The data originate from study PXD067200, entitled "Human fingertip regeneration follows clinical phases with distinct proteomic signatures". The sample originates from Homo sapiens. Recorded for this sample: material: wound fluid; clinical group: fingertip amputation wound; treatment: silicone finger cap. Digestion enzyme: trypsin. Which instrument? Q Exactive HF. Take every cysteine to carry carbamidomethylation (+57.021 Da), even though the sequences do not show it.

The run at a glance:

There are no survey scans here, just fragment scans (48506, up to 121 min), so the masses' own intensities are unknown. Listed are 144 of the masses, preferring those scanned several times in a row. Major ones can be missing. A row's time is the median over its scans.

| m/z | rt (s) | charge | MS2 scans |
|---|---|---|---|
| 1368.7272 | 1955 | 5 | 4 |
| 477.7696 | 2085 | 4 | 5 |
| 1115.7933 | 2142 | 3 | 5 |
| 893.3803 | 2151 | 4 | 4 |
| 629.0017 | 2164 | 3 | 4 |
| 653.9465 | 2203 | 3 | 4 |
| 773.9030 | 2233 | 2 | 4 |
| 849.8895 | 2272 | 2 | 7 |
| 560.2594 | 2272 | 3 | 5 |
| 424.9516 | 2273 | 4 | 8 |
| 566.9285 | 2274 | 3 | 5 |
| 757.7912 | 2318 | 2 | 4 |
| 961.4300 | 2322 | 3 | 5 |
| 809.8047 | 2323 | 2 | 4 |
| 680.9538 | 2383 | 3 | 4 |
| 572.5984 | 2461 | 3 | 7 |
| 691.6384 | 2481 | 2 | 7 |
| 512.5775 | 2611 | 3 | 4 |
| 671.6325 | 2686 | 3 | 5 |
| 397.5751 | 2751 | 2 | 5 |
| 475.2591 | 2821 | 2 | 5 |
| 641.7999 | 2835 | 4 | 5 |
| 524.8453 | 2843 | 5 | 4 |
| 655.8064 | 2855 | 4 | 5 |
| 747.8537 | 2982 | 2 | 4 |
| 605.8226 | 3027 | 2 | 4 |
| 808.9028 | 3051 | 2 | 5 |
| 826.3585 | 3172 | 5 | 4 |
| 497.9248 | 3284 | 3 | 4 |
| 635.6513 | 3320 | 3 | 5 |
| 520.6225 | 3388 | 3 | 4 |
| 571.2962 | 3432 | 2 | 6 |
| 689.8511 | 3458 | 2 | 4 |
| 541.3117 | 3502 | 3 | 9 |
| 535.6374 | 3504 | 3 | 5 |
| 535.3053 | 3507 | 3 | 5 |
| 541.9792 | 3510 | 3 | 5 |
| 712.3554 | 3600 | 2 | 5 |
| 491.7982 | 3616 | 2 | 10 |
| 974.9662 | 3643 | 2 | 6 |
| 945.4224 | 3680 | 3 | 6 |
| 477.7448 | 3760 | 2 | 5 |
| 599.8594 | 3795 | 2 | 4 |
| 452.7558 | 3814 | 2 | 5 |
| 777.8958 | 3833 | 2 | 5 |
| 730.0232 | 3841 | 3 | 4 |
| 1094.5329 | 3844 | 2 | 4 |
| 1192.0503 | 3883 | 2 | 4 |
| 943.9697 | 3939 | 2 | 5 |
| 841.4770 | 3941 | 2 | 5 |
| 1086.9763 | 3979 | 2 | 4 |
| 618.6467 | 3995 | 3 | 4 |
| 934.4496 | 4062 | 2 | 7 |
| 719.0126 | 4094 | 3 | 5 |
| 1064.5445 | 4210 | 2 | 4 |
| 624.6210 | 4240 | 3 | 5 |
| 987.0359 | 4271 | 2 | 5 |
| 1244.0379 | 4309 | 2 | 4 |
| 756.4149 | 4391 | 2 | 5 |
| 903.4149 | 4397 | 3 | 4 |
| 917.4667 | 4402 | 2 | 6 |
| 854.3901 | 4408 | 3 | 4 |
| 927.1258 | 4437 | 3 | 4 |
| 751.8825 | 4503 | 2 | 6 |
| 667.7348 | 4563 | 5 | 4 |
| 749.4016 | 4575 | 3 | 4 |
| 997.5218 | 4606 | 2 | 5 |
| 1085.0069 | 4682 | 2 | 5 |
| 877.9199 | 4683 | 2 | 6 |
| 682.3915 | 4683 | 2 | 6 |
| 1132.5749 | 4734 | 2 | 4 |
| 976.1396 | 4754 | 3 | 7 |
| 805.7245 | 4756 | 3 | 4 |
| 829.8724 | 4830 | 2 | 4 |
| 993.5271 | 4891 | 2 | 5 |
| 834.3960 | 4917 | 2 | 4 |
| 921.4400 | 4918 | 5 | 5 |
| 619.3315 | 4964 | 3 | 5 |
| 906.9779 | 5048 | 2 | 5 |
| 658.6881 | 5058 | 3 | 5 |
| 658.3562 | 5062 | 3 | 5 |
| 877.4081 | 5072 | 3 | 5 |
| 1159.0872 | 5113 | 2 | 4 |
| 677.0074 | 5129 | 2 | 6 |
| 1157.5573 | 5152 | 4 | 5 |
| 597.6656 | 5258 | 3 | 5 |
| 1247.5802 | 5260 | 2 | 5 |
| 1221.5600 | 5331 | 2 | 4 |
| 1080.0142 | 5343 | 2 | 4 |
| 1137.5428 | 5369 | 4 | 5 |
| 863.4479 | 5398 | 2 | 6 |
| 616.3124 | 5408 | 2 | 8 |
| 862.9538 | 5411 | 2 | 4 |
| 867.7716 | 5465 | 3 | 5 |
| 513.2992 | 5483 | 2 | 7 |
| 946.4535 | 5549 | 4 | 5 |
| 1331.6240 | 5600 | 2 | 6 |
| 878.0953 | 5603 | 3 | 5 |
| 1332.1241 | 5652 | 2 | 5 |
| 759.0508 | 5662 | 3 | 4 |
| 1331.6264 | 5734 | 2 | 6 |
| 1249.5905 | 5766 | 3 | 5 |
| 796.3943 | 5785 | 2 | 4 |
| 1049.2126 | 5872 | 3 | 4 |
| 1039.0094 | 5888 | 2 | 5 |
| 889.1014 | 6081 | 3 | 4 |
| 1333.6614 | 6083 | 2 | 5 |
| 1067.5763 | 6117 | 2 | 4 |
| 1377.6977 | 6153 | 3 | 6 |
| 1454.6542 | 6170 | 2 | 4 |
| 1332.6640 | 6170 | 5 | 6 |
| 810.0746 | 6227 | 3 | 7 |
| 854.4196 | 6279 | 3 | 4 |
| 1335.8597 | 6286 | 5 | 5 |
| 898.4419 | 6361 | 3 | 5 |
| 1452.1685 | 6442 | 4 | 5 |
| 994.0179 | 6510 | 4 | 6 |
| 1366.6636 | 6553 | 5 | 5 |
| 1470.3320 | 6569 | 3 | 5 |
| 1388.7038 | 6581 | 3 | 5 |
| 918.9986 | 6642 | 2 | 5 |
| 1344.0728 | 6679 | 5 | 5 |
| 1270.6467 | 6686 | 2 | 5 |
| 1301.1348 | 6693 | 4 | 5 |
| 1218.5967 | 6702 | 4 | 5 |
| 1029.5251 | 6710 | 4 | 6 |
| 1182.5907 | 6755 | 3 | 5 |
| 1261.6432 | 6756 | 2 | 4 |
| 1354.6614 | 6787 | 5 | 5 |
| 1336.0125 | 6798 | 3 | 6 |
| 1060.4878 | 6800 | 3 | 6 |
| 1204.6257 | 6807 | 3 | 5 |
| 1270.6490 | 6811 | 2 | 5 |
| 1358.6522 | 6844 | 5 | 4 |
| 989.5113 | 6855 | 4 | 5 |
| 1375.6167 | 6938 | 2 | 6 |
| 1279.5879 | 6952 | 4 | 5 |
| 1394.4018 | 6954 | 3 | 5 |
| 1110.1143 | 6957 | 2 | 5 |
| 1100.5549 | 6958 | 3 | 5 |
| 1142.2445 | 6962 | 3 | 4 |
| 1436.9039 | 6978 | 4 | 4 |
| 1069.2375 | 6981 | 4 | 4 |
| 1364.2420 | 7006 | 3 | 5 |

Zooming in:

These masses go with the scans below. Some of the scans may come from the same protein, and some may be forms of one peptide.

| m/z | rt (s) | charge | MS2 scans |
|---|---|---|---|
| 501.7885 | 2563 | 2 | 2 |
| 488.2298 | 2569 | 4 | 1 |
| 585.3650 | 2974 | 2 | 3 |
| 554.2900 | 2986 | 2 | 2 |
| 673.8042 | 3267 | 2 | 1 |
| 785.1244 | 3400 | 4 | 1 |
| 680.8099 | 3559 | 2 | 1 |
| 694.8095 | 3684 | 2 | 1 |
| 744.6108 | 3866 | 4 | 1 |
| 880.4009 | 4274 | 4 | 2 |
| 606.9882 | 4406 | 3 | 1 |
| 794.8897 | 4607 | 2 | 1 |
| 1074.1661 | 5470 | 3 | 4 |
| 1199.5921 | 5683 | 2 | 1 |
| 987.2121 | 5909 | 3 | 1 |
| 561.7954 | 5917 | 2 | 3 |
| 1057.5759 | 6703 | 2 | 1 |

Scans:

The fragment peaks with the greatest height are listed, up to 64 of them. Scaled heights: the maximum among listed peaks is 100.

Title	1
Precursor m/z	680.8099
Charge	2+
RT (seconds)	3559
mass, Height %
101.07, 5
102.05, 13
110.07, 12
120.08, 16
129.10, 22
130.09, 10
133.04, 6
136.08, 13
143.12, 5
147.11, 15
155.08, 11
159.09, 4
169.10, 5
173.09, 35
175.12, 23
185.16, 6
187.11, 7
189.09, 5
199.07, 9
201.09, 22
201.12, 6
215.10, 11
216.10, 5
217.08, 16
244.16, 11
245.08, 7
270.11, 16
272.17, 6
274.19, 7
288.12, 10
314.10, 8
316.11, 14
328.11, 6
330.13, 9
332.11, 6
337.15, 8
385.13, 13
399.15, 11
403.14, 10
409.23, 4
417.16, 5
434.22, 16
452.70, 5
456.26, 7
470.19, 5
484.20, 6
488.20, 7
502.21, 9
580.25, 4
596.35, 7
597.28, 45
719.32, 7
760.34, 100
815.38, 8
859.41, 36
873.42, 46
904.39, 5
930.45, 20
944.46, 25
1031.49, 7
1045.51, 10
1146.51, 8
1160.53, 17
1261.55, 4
Rank 1: unassigned

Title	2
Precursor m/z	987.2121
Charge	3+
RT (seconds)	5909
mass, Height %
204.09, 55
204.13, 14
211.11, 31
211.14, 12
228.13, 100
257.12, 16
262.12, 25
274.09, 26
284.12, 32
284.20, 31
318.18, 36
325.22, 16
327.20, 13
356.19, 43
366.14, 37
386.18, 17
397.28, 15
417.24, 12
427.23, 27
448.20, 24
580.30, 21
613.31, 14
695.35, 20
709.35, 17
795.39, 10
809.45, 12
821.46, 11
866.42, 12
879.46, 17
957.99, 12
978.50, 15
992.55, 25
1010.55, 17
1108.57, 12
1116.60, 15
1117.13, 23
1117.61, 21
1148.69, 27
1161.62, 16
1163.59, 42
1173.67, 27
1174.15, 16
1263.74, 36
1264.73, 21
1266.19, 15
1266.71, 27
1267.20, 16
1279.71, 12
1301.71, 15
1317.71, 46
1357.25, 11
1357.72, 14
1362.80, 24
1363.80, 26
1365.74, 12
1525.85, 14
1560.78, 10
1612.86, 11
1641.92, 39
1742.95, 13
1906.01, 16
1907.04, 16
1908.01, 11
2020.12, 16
Rank 1: none found

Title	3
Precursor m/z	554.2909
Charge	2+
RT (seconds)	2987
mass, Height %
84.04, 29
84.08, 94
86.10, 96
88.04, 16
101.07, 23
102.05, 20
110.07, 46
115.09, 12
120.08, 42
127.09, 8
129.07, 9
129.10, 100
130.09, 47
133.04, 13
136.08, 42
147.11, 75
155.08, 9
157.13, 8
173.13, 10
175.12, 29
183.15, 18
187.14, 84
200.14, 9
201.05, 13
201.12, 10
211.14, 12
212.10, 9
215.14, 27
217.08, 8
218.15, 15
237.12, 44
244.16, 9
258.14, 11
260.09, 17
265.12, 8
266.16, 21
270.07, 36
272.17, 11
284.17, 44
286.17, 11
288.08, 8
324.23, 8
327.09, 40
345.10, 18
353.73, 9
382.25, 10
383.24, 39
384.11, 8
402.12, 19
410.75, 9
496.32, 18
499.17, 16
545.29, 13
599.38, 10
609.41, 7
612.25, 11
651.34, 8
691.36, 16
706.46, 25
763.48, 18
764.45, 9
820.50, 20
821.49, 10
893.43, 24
Rank 1: [Formyl]-GDSGGPLIVHK (fairly high)
From: Complement factor B (CFB, P00751)
Assigned peaks: 84.08 Imm-K-NH3 | 86.10 Imm-L/I | 88.04 Imm-D | 110.07 Imm-H | 127.09 internal GP-CO | 129.10 y1-H2O | 130.09 y1-NH3 | 147.11 y1 | 155.08 internal GP | 183.15 internal PL-CO | 201.05 b2 | 211.14 internal PL | 212.10 internal GGP | 260.09 a3 | 266.16 y2-H2O | 270.07 b3-H2O | 284.17 y2 | 288.08 b3 | 324.23 internal PLI | 327.09 b4-H2O | 345.10 b4 | 353.73 y6++ | 382.25 y7++ | 383.24 y3 | 384.11 b5-H2O | 402.12 b5 | 410.75 y8++ | 496.32 y4 | 499.17 b6 | 545.29 prec-H2O++ | 609.41 y5 | 706.46 y6 | 763.48 y7 | 820.50 y8

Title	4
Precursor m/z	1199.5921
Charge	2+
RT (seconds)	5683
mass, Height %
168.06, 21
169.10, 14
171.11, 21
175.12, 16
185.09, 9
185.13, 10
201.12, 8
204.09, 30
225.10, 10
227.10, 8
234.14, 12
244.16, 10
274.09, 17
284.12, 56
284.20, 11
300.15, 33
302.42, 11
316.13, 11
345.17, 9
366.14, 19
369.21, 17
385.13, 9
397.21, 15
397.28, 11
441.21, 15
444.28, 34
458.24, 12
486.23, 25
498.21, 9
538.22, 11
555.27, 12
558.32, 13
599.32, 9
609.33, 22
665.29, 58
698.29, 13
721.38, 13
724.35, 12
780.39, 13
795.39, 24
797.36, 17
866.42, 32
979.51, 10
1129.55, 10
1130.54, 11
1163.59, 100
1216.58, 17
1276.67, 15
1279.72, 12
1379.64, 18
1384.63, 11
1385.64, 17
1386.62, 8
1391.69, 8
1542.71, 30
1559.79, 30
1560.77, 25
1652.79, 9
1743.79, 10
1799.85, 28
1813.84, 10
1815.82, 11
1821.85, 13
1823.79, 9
Rank 1: GLEWIGSIYYSGSTYYNPSLK (high)
From: Immunoglobulin heavy variable 4-39 (IGHV4-39, P01824)
Assigned peaks: 171.11 b2 | 300.15 b3 | 444.28 y4 | 458.24 a4 | 486.23 b4 | 558.32 y5 | 599.32 b5 | 721.38 y6 | 866.42 y7-H2O | 1129.55 y10 | 1130.54 y10 isotope | 1216.58 y11 | 1379.64 y12 | 1542.71 y13 | 1799.85 y16

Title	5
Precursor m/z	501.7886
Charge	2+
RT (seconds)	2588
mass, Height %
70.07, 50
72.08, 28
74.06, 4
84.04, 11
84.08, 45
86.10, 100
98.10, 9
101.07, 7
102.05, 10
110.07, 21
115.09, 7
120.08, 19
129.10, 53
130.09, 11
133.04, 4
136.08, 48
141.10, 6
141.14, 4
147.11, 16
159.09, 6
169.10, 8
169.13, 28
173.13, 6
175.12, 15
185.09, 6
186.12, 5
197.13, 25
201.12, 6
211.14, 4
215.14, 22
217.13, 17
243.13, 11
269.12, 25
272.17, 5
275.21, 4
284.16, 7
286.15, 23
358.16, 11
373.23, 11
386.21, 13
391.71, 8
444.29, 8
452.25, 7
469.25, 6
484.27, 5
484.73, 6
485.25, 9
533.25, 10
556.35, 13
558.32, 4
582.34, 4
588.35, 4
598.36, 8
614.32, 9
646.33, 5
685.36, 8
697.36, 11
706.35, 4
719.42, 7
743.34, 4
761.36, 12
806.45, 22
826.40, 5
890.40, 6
Rank 1: [Delta:H(2)C(2)]-VASYGVKPR (low)
From: Complement factor B (CFB, P00751), if the peptide is right
Assigned peaks: 70.07 Imm-P | 72.08 Imm-V | 84.08 Imm-K-NH3 | 98.10 a1 | 136.08 Imm-Y | 169.13 a2 | 175.12 y1 | 197.13 b2 | 272.17 y2 | 284.16 b3 | 556.35 y5 | 719.42 y6 | 806.45 y7

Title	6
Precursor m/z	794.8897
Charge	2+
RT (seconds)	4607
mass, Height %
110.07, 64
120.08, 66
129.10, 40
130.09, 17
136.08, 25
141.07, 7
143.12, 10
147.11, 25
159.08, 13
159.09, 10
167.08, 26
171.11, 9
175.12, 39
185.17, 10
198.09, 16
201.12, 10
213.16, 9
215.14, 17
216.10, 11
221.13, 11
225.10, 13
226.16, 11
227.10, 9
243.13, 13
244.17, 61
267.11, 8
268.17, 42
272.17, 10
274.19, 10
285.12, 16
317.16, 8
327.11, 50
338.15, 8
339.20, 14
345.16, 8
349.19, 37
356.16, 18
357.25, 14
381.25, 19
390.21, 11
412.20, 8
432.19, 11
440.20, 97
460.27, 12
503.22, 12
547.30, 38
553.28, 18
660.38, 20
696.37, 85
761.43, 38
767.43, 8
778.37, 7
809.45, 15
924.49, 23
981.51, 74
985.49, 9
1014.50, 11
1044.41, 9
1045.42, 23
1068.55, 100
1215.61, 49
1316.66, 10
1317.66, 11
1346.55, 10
Rank 1: ASGGTFSSYAISWVR (high)
From: Immunoglobulin heavy variable 1-69D (IGHV1-69D, A0A0B4J2H0) (or a close relative)
Assigned peaks: 120.08 Imm-F | 136.08 Imm-Y | 141.07 b2-H2O | 159.08 b2 | 159.09 Imm-W | 175.12 y1 | 198.09 b3-H2O | 216.10 b3 | 274.19 y2 | 356.16 b5-H2O | 460.27 y3 | 503.22 b6-H2O | 547.30 y4 | 660.38 y5 | 981.51 y8 | 1068.55 y9 | 1215.61 y10 | 1316.66 y11 | 1317.66 y11 isotope

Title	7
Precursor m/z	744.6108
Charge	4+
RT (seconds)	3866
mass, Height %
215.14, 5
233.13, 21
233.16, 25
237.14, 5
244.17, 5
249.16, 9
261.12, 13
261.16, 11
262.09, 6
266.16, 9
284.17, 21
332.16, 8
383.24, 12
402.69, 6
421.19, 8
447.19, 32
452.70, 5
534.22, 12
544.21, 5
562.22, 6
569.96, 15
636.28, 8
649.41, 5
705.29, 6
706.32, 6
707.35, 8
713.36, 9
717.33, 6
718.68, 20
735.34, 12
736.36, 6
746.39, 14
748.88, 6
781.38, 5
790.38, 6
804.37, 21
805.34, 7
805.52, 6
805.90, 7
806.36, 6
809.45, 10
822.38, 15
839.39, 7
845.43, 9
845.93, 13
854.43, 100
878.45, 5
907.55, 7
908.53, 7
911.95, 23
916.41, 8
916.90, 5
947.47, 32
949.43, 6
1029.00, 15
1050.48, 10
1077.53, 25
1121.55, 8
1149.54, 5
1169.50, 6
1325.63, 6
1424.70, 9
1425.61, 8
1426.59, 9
Rank 1: FLCTGGVSPYADPNTCRGDSGGPLIVHK (high)
From: Complement factor B (CFB, P00751)
Assigned peaks: 233.13 internal PY-CO | 233.16 a2 | 237.14 internal VH | 261.12 internal PY | 261.16 b2 | 262.09 internal CT | 266.16 y2-H2O | 284.17 y2 | 332.16 internal PYA | 383.24 y3 | 421.19 b3 | 447.19 internal PYAD | 569.96 y16+++ | 636.28 b6 | 707.35 a7 | 717.33 b7-H2O | 718.68 y20+++ | 735.34 b7 | 748.88 y14++ | 804.37 b8-H2O | 822.38 b8 | 845.43 y16-H2O++ | 845.93 y16-NH3++ | 854.43 y16++ | 911.95 y17++ | 947.47 y18++ | 1029.00 y19++ | 1077.53 y20++

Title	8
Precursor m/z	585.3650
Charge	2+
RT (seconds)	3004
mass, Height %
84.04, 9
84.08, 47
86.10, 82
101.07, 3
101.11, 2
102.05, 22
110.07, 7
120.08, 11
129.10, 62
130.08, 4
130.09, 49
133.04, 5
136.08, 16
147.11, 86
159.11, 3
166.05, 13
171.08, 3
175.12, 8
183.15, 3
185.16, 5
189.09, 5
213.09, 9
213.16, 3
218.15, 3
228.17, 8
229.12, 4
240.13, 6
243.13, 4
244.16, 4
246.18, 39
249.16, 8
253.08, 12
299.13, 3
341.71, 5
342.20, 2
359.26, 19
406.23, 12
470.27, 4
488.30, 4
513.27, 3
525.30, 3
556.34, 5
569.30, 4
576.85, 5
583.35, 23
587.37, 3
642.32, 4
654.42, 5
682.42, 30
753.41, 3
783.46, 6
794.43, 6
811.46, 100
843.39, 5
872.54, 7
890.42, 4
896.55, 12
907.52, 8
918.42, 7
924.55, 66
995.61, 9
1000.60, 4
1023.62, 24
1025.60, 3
Rank 1: TSQRLRS[Dehydrated]LVK (medium); or TS[Dehydrated]QRLRSLVK (very low); or T[Dehydrated]SQRLRSLVK (very low)
Too few site-determining ions to place the modification firmly.
From: Dual specificity calcium/calmodulin-dependent 3',5'-cyclic nucleotide phosphodiesterase 1C (PDE1C, Q14123)
Assigned peaks for the leading candidate: 84.04 Imm-Q-NH3 | 84.08 Imm-K-NH3 | 86.10 Imm-L/I | 101.07 Imm-Q | 101.11 Imm-K | 129.10 y1-H2O | 130.09 y1-NH3 | 147.11 y1 | 171.08 b2-H2O | 189.09 b2 | 228.17 y2-H2O | 246.18 y2 | 299.13 b3-H2O | 359.26 y3 | 406.23 b7++ | 569.30 b5-NH3 | 576.85 prec-NH3++ | 783.46 a7 | 794.43 b7-NH3 | 811.46 b7 | 896.55 a8 | 907.52 b8-NH3 | 924.55 b8 | 995.61 a9 | 1023.62 b9

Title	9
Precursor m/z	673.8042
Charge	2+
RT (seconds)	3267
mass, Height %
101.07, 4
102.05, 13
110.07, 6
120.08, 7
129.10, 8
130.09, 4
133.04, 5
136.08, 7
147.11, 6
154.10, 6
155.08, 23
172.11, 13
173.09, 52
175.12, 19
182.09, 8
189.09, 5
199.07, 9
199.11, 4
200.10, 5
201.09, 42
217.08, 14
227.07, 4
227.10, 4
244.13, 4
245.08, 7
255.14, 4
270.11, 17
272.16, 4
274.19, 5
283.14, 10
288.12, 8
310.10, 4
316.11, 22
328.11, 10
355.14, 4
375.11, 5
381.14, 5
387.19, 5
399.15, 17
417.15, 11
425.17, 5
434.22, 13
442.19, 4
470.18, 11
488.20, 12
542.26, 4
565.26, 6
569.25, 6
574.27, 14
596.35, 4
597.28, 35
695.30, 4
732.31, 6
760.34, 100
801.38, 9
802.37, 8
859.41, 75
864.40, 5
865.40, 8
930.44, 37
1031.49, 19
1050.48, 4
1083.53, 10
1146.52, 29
Rank 1: AEDTAVYYCVR (high)
From: Probable non-functional immunoglobulin heavy variable 3-35 (IGHV3-35, A0A0C4DH35)
Assigned peaks: 102.05 Imm-E | 133.04 Imm-C(cam) | 136.08 Imm-Y | 173.09 a2 | 175.12 y1 | 189.09 internal DT-CO | 199.07 internal DT-H2O | 201.09 b2 | 217.08 internal DT | 227.07 internal ED-H2O | 245.08 internal ED | 274.19 y2 | 288.12 a3 | 316.11 b3 | 387.19 internal DTAV | 399.15 b4-H2O | 434.22 y3 | 470.18 b5-H2O | 488.20 b5 | 565.26 y9-NH3++ | 569.25 b6-H2O | 597.28 y4 | 732.31 b7-H2O | 760.34 y5 | 859.41 y6 | 930.44 y7 | 1031.49 y8 | 1146.52 y9

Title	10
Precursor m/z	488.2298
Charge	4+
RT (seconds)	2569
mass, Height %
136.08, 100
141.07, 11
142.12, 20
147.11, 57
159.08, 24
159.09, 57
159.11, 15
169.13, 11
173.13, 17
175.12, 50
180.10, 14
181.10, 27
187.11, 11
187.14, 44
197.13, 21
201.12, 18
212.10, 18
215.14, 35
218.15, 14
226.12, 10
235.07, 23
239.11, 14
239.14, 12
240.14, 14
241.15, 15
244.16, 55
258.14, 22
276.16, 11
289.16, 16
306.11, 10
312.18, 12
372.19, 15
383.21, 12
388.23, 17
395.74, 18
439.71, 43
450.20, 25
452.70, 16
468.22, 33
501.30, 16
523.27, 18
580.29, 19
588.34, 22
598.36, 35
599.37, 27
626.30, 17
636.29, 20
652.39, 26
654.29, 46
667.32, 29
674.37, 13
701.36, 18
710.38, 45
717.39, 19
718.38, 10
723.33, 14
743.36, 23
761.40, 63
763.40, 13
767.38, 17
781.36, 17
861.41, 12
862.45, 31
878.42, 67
Rank 1: HTASAWLM[Oxidation]SAPNSGPHNR (high)
From: N-acetylmuramoyl-L-alanine amidase (PGLYRP2, Q96PD5)
Assigned peaks: 159.09 Imm-W | 175.12 y1 | 239.11 b2 | 289.16 y2 | 306.11 internal M[Oxidation]SA | 439.71 y8++ | 450.20 b5-H2O | 468.22 b5 | 523.27 y4 | 580.29 y5 | 626.30 a6 | 636.29 b6-H2O | 654.29 b6 | 667.32 y6 | 767.38 b7 | 781.36 y7 | 878.42 y8

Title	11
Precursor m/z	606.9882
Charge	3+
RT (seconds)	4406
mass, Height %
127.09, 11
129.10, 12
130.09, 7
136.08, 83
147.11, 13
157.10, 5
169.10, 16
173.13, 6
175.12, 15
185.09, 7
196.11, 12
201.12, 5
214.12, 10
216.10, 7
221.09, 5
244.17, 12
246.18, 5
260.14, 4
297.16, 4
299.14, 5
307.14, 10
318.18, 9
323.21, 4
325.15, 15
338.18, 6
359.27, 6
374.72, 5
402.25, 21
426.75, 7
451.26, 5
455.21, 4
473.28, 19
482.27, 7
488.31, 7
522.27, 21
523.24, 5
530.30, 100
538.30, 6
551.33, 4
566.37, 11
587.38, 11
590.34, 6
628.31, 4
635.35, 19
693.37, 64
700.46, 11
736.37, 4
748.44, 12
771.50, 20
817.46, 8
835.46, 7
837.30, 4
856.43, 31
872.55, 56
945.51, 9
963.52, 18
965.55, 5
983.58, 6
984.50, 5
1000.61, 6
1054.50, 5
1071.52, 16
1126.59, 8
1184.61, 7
Rank 1: PSLSHLLSQYYGAGVAR (high)
From: N-acetylmuramoyl-L-alanine amidase (PGLYRP2, Q96PD5)
Assigned peaks: 136.08 Imm-Y | 157.10 a2 | 173.13 internal SL-CO | 175.12 y1 | 185.09 b2 | 201.12 internal SL | 216.10 internal SQ | 221.09 internal YG | 318.18 b6++ | 338.18 internal LSH | 374.72 b7++ | 402.25 y4 | 451.26 internal LSHL | 473.28 y5 | 482.27 b9++ | 522.27 b5 | 530.30 y6 | 635.35 b6 | 693.37 y7 | 748.44 b7 | 817.46 b8-H2O | 835.46 b8 | 856.43 y8 | 945.51 b9-H2O | 963.52 b9 | 1054.50 y10-NH3 | 1071.52 y10 | 1126.59 b10 | 1184.61 y11

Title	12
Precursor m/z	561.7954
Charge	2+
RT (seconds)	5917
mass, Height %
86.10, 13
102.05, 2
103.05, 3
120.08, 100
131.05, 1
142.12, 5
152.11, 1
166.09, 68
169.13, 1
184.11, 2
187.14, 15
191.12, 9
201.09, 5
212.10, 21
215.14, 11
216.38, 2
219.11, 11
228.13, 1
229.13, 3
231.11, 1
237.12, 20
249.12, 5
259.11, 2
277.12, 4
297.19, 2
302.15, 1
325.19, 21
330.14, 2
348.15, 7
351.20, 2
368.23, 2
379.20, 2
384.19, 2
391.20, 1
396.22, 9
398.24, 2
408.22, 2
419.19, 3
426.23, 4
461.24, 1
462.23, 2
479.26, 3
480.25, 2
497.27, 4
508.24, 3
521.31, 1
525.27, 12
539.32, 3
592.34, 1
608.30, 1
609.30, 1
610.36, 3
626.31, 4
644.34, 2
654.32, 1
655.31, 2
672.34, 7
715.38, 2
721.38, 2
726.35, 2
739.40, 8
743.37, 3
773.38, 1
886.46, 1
Rank 1: NLPALNGHMR (medium)
From: Transcriptional-regulating factor 1 (TRERF1, Q96PN7), if the peptide is right
Assigned peaks: 86.10 Imm-L/I | 228.13 b2 | 297.19 a3 | 325.19 b3 | 368.23 a4 | 379.20 b4-NH3 | 391.20 y7-NH3++ | 396.22 b4

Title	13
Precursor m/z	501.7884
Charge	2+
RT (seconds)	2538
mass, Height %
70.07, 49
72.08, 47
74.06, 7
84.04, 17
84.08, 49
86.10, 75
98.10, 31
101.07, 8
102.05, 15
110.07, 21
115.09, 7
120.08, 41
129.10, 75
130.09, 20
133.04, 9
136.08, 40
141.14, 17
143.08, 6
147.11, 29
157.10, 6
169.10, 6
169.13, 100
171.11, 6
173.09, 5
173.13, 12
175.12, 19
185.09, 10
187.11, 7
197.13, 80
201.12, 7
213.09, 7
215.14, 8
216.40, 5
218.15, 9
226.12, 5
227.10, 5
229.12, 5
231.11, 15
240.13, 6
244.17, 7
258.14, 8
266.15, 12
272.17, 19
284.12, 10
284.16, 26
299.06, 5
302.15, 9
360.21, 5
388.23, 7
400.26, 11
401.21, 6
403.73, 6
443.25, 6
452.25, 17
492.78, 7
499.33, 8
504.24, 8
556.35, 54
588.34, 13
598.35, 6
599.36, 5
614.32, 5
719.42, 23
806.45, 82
Rank 1: [Delta:H(2)C(2)]-VASYGVKPR (very low)
From: Complement factor B (CFB, P00751), if the peptide is right
Assigned peaks: 70.07 Imm-P | 72.08 Imm-V | 84.08 Imm-K-NH3 | 98.10 a1 | 129.10 internal GV-CO | 136.08 Imm-Y | 157.10 internal GV | 169.13 a2 | 175.12 y1 | 197.13 b2 | 266.15 b3-H2O | 272.17 y2 | 284.16 b3 | 360.21 y6++ | 400.26 y3 | 403.73 y7++ | 492.78 prec-H2O++ | 499.33 y4 | 504.24 b5 | 556.35 y5 | 719.42 y6 | 806.45 y7

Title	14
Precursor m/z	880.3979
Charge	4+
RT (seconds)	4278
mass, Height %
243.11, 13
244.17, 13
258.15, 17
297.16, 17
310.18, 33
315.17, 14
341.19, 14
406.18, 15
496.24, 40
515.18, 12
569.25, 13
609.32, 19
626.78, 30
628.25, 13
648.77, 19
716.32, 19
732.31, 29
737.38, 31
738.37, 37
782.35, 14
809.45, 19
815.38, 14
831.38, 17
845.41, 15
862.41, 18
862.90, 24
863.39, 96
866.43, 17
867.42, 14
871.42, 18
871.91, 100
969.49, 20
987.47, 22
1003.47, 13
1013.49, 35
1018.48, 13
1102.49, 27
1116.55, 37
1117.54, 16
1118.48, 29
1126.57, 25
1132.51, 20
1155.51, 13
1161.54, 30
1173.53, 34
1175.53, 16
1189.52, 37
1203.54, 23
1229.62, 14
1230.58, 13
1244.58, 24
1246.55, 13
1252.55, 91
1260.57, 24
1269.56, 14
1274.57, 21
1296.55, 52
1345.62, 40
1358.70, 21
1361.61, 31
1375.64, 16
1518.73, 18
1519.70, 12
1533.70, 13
Rank 1: no confident match

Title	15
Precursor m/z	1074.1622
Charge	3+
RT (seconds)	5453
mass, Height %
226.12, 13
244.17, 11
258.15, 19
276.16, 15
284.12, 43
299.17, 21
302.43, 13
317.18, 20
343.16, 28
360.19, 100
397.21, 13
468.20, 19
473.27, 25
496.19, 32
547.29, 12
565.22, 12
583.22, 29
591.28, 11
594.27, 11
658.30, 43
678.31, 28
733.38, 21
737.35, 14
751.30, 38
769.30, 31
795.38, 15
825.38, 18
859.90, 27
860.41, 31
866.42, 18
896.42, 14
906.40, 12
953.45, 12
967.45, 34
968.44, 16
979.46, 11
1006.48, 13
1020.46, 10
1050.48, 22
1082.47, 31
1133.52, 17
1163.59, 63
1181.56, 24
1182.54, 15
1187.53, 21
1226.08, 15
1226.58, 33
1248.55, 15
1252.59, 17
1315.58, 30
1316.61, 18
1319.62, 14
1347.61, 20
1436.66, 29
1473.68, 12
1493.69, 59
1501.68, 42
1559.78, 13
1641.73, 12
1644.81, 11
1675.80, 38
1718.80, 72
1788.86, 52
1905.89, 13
Rank 1: unassigned
Some peaks fit a peptide that may have been co-isolated: DGWHSWPIAHQWPQGPSAVDAAFSWEEK/3 at m/z 1073.83, with 276.16 y2 | 583.22 b5 | 591.28 y4 | 678.31 y5 | 769.30 b6 | 825.38 y6 | 896.42 y7 | 967.45 y8 | 1050.48 b9 | 1082.47 y9 | 1187.53 b10 | 1252.59 y11 | 1436.66 y13 | 1493.69 y14 | 1501.68 b12 | 1718.80 y16

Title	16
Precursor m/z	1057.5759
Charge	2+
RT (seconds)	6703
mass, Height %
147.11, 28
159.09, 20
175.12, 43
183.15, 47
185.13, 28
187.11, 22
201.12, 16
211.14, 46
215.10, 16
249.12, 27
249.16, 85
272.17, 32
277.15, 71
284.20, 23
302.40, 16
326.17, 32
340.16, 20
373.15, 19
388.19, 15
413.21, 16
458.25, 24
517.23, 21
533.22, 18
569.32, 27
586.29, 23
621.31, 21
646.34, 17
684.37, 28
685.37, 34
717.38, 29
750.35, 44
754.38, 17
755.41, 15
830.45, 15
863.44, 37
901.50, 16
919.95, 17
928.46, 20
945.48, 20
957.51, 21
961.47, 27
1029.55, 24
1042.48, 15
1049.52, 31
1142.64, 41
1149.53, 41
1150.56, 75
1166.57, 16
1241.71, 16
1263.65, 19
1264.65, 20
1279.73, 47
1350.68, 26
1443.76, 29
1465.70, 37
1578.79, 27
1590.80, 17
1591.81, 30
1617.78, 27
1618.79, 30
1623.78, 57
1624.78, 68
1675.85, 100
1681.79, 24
Rank 1: SLPLLM[Oxidation]DSVIQALAELEQK (fairly high)
From: N-acetylmuramoyl-L-alanine amidase (PGLYRP2, Q96PD5)
Assigned peaks: 147.11 y1 | 201.12 b2 | 646.34 y5 | 717.38 y6 | 830.45 y7 | 901.50 y8 | 957.51 y17++ | 1029.55 y9 | 1142.64 y10 | 1241.71 y11 | 1443.76 y13 | 1590.80 y14 | 1591.81 y14 isotope

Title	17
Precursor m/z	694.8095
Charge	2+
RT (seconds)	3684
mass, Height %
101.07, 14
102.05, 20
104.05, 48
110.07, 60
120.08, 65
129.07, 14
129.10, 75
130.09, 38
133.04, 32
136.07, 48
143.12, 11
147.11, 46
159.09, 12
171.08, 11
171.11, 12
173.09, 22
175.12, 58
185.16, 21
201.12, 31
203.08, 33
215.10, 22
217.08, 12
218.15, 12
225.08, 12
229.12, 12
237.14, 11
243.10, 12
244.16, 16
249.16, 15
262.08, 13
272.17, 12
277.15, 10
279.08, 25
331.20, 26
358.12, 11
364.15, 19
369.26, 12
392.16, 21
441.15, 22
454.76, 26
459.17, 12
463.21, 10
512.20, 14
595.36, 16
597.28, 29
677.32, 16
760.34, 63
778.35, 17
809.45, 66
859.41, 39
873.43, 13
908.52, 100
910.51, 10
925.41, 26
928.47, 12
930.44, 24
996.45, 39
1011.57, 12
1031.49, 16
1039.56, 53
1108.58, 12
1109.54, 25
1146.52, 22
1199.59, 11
Relative to scan 9, this peptide measures about 42.01 Da heavier. Shared peaks include scan 9's y1, y4, y5, y6, y7, y8 and y9. Moved by the same mass: that scan's b2 to 243.10, b3 to 358.12.
Rank 1: [Acetyl]-AEDTAVYYCVR (fairly high)
From: Probable non-functional immunoglobulin heavy variable 3-35 (IGHV3-35, A0A0C4DH35)
Assigned peaks: 102.05 Imm-E | 133.04 Imm-C(cam) | 136.07 Imm-Y | 175.12 y1 | 215.10 a2 | 225.08 b2-H2O | 243.10 b2 | 358.12 b3 | 441.15 b4-H2O | 459.17 b4 | 512.20 b5-H2O | 597.28 y4 | 760.34 y5 | 859.41 y6 | 930.44 y7 | 1031.49 y8 | 1146.52 y9

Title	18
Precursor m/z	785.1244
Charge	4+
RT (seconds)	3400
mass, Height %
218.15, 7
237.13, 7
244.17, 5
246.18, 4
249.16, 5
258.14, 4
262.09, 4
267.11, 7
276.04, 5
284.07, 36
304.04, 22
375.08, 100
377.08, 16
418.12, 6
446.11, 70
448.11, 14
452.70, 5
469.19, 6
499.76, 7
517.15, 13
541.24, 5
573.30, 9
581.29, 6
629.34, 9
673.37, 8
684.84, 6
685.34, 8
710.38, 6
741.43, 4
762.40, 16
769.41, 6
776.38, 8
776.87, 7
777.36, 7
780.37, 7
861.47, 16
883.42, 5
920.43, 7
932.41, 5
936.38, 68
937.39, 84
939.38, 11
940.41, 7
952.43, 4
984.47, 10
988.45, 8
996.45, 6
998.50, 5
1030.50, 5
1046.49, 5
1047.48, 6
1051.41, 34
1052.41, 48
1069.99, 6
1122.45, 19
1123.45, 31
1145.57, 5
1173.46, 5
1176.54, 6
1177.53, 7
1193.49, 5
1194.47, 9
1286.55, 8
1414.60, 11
Rank 1: no peptide assigned

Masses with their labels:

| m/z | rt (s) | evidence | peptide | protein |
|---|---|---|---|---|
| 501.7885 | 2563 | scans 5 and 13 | [Delta:H(2)C(2)]-VASYGVKPR (only a guess) | CFB, if the peptide is right |
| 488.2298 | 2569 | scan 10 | HTASAWLM[Oxidation]SAPNSGPHNR | PGLYRP2 |
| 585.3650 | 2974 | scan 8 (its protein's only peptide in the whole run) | TSQRLRS[Dehydrated]LVK (site uncertain) | PDE1C (rests on one peptide) |
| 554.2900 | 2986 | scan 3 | [Formyl]-GDSGGPLIVHK | CFB |
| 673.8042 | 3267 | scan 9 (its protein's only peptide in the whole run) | AEDTAVYYCVR | IGHV3-35 (rests on one peptide) |
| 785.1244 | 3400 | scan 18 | not assigned | - |
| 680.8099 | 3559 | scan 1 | not assigned | - |
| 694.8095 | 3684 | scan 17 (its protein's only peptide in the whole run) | [Acetyl]-AEDTAVYYCVR | IGHV3-35 (rests on one peptide) |
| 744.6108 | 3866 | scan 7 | FLCTGGVSPYADPNTCRGDSGGPLIVHK | CFB |
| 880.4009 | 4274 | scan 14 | not assigned | - |
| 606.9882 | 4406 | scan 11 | PSLSHLLSQYYGAGVAR | PGLYRP2 |
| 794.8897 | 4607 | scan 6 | ASGGTFSSYAISWVR | IGHV1-69D (or a close relative) |
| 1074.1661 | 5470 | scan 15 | not assigned | - |
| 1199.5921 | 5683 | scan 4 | GLEWIGSIYYSGSTYYNPSLK | IGHV4-39 |
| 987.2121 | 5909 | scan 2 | not assigned | - |
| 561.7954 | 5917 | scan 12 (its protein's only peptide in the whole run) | NLPALNGHMR (uncertain) | TRERF1, if the peptide is right (rests on one peptide) |
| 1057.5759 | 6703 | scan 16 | SLPLLM[Oxidation]DSVIQALAELEQK | PGLYRP2 |

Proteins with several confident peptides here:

- Scans 3 and 7: 2 peptides of Complement factor B (CFB, P00751). These scans cover residues 680-707 of its 764 residues. Scans 5 and 13 may belong here too.
- Scans 10, 11 and 16: 3 peptides of N-acetylmuramoyl-L-alanine amidase (PGLYRP2, Q96PD5). These scans cover residues 22-40, 48-65 and 294-310 of its 576 residues.